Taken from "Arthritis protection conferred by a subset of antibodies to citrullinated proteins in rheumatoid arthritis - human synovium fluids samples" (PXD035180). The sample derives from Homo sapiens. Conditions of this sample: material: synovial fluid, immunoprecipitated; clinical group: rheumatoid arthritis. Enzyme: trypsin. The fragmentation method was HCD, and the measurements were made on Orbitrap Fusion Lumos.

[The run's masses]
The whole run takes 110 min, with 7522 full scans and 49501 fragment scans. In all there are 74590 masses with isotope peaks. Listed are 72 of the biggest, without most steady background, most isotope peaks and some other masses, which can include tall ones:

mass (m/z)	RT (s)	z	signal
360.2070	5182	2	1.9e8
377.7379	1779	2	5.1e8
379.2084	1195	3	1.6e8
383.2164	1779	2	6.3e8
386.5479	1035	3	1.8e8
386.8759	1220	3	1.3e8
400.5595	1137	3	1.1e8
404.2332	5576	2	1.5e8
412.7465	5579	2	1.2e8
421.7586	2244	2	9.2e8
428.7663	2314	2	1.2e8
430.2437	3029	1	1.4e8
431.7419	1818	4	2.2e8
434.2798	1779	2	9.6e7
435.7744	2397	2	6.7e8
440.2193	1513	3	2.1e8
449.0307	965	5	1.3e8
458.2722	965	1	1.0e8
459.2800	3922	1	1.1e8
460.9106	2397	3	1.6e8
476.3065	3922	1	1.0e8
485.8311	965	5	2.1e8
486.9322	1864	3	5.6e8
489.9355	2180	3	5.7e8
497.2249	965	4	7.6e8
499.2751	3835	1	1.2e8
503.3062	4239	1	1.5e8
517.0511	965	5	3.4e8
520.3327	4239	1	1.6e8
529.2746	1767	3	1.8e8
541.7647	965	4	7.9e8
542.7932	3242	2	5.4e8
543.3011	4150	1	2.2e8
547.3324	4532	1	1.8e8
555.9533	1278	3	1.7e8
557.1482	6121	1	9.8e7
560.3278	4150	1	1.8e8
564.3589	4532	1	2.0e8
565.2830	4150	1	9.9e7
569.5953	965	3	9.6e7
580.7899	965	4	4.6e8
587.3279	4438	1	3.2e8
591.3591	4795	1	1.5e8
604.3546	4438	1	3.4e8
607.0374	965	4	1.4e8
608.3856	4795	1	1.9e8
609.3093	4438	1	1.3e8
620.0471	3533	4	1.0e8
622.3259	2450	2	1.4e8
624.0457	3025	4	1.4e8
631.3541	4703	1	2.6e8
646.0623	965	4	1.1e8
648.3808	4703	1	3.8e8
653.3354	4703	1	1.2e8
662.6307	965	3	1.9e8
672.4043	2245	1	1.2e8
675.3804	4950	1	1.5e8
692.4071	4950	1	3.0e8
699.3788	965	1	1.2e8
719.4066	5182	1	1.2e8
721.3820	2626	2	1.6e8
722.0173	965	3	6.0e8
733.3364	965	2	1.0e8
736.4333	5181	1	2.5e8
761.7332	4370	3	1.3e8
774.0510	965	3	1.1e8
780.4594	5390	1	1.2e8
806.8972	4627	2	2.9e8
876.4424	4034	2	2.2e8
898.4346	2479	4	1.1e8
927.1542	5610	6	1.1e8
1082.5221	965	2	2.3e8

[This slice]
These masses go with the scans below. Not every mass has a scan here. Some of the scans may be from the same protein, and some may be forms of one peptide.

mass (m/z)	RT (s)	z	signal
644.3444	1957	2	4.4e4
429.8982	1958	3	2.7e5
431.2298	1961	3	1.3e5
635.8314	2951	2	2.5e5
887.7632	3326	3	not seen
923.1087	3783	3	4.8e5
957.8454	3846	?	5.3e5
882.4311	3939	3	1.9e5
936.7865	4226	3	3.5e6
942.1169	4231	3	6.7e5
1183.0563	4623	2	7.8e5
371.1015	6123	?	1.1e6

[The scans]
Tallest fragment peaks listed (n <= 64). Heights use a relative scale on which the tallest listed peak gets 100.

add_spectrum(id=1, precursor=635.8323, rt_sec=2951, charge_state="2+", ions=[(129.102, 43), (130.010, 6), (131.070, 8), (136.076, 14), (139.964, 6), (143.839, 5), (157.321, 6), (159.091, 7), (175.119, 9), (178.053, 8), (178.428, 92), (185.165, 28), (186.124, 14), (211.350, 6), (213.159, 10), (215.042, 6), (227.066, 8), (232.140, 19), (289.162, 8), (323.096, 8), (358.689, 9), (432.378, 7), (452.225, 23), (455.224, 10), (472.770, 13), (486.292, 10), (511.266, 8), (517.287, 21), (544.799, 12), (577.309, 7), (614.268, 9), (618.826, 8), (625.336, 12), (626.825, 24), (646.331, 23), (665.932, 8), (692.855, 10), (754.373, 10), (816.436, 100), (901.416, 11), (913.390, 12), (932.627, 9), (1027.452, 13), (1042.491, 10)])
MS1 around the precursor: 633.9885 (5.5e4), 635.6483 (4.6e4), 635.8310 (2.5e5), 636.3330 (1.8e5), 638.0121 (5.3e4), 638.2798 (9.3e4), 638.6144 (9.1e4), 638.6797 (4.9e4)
Fragment annotation: imm W 159.091, y1 175.119, y2 232.140, b5 455.224, y8^2 472.770, y4 517.287, y10^2 544.799, b7 625.336, parent-H2O^2 626.825, y5 646.331, b8 754.373, y7 816.436
Best hit: [-17.0265]-QASGKGLEWVGR
How sure: almost certain, 99%
Lower-ranked matches: -
Source protein: Immunoglobulin heavy variable 3-73 (IGHV3-73, A0A0B4J1V6)

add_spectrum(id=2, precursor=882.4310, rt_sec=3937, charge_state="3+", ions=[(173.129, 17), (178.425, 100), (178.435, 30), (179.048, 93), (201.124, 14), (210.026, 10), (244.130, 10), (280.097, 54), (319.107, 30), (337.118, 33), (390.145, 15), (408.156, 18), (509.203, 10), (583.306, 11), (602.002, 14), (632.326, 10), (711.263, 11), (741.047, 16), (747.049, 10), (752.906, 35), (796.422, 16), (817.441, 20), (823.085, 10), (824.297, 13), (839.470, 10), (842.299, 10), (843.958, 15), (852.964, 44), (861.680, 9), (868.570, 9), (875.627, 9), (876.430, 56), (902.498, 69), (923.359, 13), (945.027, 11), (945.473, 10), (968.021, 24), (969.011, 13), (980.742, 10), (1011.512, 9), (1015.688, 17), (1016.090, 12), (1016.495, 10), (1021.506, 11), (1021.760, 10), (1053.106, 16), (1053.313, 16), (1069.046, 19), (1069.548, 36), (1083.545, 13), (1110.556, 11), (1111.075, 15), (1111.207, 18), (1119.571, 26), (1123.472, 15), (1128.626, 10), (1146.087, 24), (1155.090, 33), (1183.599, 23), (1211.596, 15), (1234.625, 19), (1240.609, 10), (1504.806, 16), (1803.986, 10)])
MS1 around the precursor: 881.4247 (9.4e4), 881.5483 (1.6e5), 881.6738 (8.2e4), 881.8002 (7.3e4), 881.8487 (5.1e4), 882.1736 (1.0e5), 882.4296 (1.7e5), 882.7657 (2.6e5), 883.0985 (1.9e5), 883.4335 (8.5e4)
Fragment annotation: a2 173.129, y1 179.048, b2 201.124, int. DK 244.130, y2 280.097, y3-H2O 319.107, y3 337.118, y4-H2O 390.145, y4 408.156, y5 509.203, b6 632.326, y7 711.263, b14^2 752.906, b15^2 796.422, b8 817.441, y8-H2O 824.297, y8 842.299, b16-H2O^2 843.958, b16^2 852.964, parent-H2O^3 876.430, b17^2 902.498, y9-H2O 923.359, b18^2 968.021, b20^2 1069.046, b20^2 13C 1069.548, b21-H2O^2 1110.556, b21^2 1119.571, y11-H2O 1123.472, b11 1128.626, b22-H2O^2 1146.087, b22^2 1155.090, b23^2 1183.599, b14 1504.806, b17 1803.986
Best hit: TVDKSTGKPTLYNVSLVMSDTAGTC[+57.0215]
How sure: almost certain, 99%
Lower-ranked matches: -
Source protein: Immunoglobulin mu heavy chain (P0DOX6)

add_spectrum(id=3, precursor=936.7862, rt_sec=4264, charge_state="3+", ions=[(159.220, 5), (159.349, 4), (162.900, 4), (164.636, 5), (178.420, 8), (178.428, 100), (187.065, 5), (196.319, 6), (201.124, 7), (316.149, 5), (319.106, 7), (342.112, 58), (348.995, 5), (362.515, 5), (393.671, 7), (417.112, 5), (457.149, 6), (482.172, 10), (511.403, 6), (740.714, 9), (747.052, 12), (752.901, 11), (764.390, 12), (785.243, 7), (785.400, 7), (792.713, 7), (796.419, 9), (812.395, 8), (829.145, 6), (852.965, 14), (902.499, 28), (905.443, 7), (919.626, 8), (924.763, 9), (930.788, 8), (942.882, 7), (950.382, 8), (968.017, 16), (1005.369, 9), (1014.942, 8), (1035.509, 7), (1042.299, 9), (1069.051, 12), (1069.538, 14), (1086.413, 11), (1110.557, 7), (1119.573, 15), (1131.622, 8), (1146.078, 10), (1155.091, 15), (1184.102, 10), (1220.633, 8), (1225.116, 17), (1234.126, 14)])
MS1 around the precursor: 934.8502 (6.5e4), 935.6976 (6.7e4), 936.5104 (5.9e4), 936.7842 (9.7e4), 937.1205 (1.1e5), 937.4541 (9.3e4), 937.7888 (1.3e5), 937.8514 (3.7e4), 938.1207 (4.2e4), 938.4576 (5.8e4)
Against scan 2, the neutral mass is about 163.07 Da heavier. Recurring here: scan 2's b14^2, b15^2, b16^2, b17^2, b18^2, b20^2, b21^2 and b22^2. Moved by the same mass: that scan's y1 to 342.112 (y2 here), y8 to 1005.369 (y9 here).
Fragment annotation: b2 201.124, b3 316.149, int. GTC[+57.0215] 319.106, y2 342.112, y4-H2O 482.172, b14^2 752.901, b15^2 796.419, b16^2 852.965, b17^2 902.499, parent-H2O^3 930.788, b18^2 968.017, y9 1005.369, b20^2 1069.051, b21-H2O^2 1110.557, b21^2 1119.573, b22-H2O^2 1146.078, b22^2 1155.091, b24-H2O^2 1225.116, b24^2 1234.126
Best hit: TVDKSTGKPTLYNVSLVMSDTAGTC[+57.0215]Y
How sure: highly likely, 90%
Lower-ranked matches: -
Source protein: Immunoglobulin mu heavy chain (P0DOX6)

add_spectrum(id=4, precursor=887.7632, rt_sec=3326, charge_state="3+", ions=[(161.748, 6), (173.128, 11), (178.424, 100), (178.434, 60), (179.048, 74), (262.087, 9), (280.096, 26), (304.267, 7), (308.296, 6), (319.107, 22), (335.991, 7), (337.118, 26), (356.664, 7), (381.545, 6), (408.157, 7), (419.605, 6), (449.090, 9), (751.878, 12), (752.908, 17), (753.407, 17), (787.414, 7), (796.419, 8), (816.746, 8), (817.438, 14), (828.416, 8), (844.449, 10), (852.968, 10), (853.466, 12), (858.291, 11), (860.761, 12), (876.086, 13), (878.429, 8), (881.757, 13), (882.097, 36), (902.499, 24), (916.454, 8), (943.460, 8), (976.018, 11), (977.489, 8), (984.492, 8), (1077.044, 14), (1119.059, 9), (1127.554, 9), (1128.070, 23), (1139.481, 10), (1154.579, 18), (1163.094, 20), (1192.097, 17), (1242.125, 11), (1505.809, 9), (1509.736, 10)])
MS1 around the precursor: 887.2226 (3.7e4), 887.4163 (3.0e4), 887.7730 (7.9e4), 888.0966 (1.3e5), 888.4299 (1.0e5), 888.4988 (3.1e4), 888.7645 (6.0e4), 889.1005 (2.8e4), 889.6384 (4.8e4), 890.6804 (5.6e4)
Against scan 2, the neutral mass is about 16.00 Da heavier. Shared peaks include scan 2's b14^2, b15^2, b16^2, b17^2, y1, y2, y3 and y4. Shifted by that mass, divided by the ion's charge: scan 2's b18^2 to 976.018, b20^2 to 1077.044, b21^2 to 1127.554, b22^2 to 1163.094, y8 to 858.291.
Fragment annotation: a2 173.128, y1 179.048, y2-H2O 262.087, y2 280.096, y3-H2O 319.107, y3 337.118, y4 408.157, b14^2 752.908, b14^2 13C 753.407, b15-H2O^2 787.414, b15^2 796.419, b8 817.438, b16-NH3^2 844.449, b16^2 852.968, b16^2 13C 853.466, y8 858.291, parent-H2O^3 881.757, parent-NH3^3 882.097, b17^2 902.499, b18^2 976.018, b20^2 1077.044, b21-NH3^2 1119.059, b21^2 1127.554, y11-H2O 1139.481, b22-NH3^2 1154.579, b22^2 1163.094, b24^2 1242.125
Best hit: TVDKSTGKPTLYNVSLVM[+15.9949]SDTAGTC[+57.0215]
How sure: highly likely, 90%
Lower-ranked matches: -
Source protein: Immunoglobulin mu heavy chain (P0DOX6)

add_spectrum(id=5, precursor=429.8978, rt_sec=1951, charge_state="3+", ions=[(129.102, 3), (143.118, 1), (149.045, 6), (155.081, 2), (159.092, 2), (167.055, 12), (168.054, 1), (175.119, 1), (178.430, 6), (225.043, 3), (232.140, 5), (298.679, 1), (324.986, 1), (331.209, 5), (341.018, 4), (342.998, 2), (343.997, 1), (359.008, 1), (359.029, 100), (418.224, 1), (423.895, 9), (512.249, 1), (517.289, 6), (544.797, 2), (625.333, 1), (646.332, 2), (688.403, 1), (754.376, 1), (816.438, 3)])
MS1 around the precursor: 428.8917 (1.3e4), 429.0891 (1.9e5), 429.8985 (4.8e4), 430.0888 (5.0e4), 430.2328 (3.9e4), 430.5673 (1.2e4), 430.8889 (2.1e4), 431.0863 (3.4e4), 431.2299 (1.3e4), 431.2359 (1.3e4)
Compared with scan 1, the neutral mass is about 17.02 Da heavier. Recurring here: scan 1's y1, y2, y4, y5, y7 and y10^2.
Fragment annotation: imm W 159.092, y1 175.119, y2 232.140, y3 331.209, parent-H2O^3 423.895, b6-NH3 512.249, y4 517.289, y10^2 544.797, b7-NH3 625.333, y5 646.332, b8-NH3 754.376, y7 816.438
Best hit: QASGKGLEWVGR
How sure: almost certain, 99%
Lower-ranked matches: -
Source protein: Immunoglobulin heavy variable 3-73 (IGHV3-73, A0A0B4J1V6)

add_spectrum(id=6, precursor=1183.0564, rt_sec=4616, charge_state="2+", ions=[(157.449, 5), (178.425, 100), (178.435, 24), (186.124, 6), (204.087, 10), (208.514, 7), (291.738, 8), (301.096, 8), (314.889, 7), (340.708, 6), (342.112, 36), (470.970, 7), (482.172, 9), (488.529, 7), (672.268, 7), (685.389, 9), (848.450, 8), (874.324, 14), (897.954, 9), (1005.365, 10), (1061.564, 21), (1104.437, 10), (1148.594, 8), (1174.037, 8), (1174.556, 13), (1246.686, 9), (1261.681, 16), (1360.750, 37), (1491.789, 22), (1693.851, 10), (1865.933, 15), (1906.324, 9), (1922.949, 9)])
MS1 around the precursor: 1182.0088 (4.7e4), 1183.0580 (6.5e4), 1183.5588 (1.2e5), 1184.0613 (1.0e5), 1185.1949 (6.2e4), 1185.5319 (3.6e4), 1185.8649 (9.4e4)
Compared with scan 3, the neutral mass is about 443.24 Da lighter. Shared peaks include that scan's y2 and y9. Shifted by that mass, divided by the ion's charge: that scan's b21^2 to 897.954 (b17^2 here).
Fragment annotation: int. GK 186.124, y2 342.112, y4-H2O 482.172, y6 672.268, b7 685.389, b8 848.450, y8 874.324, b17^2 897.954, y9 1005.365, b10 1061.564, y10 1104.437, b11 1148.594, b12 1261.681, b13 1360.750, b14 1491.789, b16 1693.851, b18 1865.933, b19 1922.949
Best hit: STGKPTLYNVSLVMSDTAGTC[+57.0215]Y
How sure: almost certain, 99%
Lower-ranked matches: -
Source protein: Immunoglobulin mu heavy chain (P0DOX6)

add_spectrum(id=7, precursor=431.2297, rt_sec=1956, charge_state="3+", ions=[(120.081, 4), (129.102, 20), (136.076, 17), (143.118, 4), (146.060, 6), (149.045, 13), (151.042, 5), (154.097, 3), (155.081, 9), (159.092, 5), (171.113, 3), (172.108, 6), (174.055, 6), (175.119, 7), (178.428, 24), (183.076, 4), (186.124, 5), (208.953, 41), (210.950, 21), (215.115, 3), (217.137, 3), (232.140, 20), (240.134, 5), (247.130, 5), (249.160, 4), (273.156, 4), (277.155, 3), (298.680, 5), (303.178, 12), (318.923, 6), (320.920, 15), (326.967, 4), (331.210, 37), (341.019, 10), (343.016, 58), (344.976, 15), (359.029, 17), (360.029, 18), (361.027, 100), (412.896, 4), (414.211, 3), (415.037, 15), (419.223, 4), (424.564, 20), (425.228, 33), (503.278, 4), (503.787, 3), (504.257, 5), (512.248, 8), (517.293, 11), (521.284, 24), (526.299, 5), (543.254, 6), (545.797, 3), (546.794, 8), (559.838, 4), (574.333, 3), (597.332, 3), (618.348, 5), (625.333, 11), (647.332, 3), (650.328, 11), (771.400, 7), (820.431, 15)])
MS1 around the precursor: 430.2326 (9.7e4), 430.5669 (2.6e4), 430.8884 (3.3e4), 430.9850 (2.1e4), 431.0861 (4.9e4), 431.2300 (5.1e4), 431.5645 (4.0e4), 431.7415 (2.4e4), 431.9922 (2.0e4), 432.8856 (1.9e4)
Relative to scan 5, this peptide measures about 4.00 Da heavier. Recurring here: scan 5's y1, y2 and y3. Shifted by that mass, divided by the ion's charge: scan 5's y4 to 521.284, y5 to 650.328, y7 to 820.431, y10^2 to 546.794.
Fragment annotation: imm W 159.092, a2 172.108, y1 175.119, b2-NH3 183.076, y2-NH3 215.115, y2 232.140, int. SGK 273.156, y3 331.210, parent-H2O^3 425.228, y9^2 503.278, y4-NH3 504.257, b6-NH3 512.248, y4 521.284, y10^2 546.794, b7-NH3 625.333, y5 650.328, b8 771.400, y7 820.431
Best hit: QASGKGLEW[+3.9949]VGR
How sure: highly likely, 90%
Lower-ranked matches: -
Source protein: Immunoglobulin heavy variable 3-73 (IGHV3-73, A0A0B4J1V6)

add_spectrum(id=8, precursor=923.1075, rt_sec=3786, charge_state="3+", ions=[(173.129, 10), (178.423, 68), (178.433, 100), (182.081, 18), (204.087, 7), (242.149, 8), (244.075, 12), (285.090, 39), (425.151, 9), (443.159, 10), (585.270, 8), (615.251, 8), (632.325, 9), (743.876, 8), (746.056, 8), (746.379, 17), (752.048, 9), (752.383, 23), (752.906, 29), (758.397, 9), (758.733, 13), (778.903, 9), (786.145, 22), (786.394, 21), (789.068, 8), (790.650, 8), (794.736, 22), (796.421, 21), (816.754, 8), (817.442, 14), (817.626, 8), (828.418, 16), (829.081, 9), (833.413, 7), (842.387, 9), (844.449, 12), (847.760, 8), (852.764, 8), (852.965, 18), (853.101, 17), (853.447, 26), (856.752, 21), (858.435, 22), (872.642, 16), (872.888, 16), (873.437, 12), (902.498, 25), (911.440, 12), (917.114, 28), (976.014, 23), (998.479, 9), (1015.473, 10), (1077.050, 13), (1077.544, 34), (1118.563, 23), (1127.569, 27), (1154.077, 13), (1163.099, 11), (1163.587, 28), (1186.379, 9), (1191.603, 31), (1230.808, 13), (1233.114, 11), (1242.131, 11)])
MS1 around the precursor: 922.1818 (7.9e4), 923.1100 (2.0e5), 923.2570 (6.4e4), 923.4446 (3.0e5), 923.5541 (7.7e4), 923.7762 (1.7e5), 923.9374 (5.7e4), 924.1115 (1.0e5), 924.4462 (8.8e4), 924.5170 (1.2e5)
Relative to scan 3, this peptide measures about 41.04 Da lighter. Recurring here: that scan's b14^2, b15^2, b16^2 and b17^2.
Fragment annotation: a2 173.129, y1 182.081, y2 285.090, y4-H2O 425.151, y4 443.159, y6 615.251, b6 632.325, b14^2 752.906, b15^2 796.421, b8 817.442, b16-NH3^2 844.449, b16^2 852.965, b17^2 902.498, parent-H2O^3 917.114, b18^2 976.014, b20^2 1077.050, b21-H2O^2 1118.563, b21^2 1127.569, b22-H2O^2 1154.077, b22^2 1163.099, b23^2 1191.603, b24-H2O^2 1233.114, b24^2 1242.131
Best hit: TVDKSTGKPTLYNVSLVM[+15.9949]SDTAGTCY
How sure: almost certain, 99%
Lower-ranked matches: -
Source protein: Immunoglobulin mu heavy chain (P0DOX6)

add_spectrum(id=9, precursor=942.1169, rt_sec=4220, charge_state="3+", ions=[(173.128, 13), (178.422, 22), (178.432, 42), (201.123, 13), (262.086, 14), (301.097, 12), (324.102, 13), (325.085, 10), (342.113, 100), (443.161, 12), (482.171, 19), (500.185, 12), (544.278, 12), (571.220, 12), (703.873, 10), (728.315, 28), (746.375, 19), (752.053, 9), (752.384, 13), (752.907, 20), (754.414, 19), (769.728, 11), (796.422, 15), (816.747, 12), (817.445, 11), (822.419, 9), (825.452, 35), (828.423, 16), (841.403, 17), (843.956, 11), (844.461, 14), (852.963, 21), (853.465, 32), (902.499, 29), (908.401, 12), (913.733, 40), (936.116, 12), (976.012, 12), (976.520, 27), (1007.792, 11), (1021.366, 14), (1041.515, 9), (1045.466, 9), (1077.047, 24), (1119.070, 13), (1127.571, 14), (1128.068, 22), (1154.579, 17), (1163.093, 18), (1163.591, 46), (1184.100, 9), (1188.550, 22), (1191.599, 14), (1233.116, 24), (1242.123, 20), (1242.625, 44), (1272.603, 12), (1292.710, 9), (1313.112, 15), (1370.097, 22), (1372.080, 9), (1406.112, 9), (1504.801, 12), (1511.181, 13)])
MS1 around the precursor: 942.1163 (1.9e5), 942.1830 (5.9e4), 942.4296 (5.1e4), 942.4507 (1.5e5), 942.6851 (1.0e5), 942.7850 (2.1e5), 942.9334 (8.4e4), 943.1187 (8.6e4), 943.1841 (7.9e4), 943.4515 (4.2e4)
Relative to scan 8, this peptide measures about 57.03 Da heavier. The peaks in common include that scan's b16^2, b17^2, b18^2, b20^2, b21^2, b22^2, b23^2 and b24^2. Moved by the same mass: that scan's y2 to 342.113, y4 to 500.185.
Fragment annotation: a2 173.128, b2 201.123, int. TC[+57.0215] 262.086, y2-H2O 324.102, y2 342.113, y3 443.161, y4-H2O 482.171, y4 500.185, y5 571.220, b14^2 752.907, b15^2 796.422, b8 817.445, b16-H2O^2 843.956, b16-H2O^2 13C 844.461, b16^2 852.963, b16^2 13C 853.465, b17^2 902.499, parent-H2O^3 936.116, b18^2 976.012, b18^2 13C 976.520, y9 1021.366, b20^2 1077.047, b21^2 1127.571, b21^2 13C 1128.068, b22-NH3^2 1154.579, b22^2 1163.093, b22^2 13C 1163.591, b23^2 1191.599, b24-H2O^2 1233.116, b24^2 1242.123, b24^2 13C 1242.625, b14 1504.801
Best hit: TVDKSTGKPTLYNVSLVM[+15.9949]SDTAGTC[+57.0215]Y
How sure: highly likely, 90%
Lower-ranked matches: -
Source protein: Immunoglobulin mu heavy chain (P0DOX6)

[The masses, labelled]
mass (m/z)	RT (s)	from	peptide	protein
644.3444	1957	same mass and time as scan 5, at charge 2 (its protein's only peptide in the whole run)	QASGKGLEWVGR	IGHV3-73 (rests on one peptide)
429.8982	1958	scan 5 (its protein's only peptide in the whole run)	QASGKGLEWVGR	IGHV3-73 (rests on one peptide)
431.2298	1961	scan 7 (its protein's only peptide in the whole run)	QASGKGLEW[+3.9949]VGR	IGHV3-73 (rests on one peptide)
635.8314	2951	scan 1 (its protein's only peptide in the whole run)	[-17.0265]-QASGKGLEWVGR	IGHV3-73 (rests on one peptide)
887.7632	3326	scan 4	TVDKSTGKPTLYNVSLVM[+15.9949]SDTAGTC[+57.0215]	Immunoglobulin mu heavy chain (P0DOX6)
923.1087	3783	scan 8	TVDKSTGKPTLYNVSLVM[+15.9949]SDTAGTCY	Immunoglobulin mu heavy chain (P0DOX6)
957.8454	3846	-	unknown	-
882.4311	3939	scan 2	TVDKSTGKPTLYNVSLVMSDTAGTC[+57.0215]	Immunoglobulin mu heavy chain (P0DOX6)
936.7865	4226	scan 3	TVDKSTGKPTLYNVSLVMSDTAGTC[+57.0215]Y	Immunoglobulin mu heavy chain (P0DOX6)
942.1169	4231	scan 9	TVDKSTGKPTLYNVSLVM[+15.9949]SDTAGTC[+57.0215]Y	Immunoglobulin mu heavy chain (P0DOX6)
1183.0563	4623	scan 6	STGKPTLYNVSLVMSDTAGTC[+57.0215]Y	Immunoglobulin mu heavy chain (P0DOX6)
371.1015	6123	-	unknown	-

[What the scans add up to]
- Scans 2, 3, 4, 6, 8 and 9: 3 peptides of Immunoglobulin mu heavy chain (P0DOX6). These scans cover residues 551-576 of its 576 residues.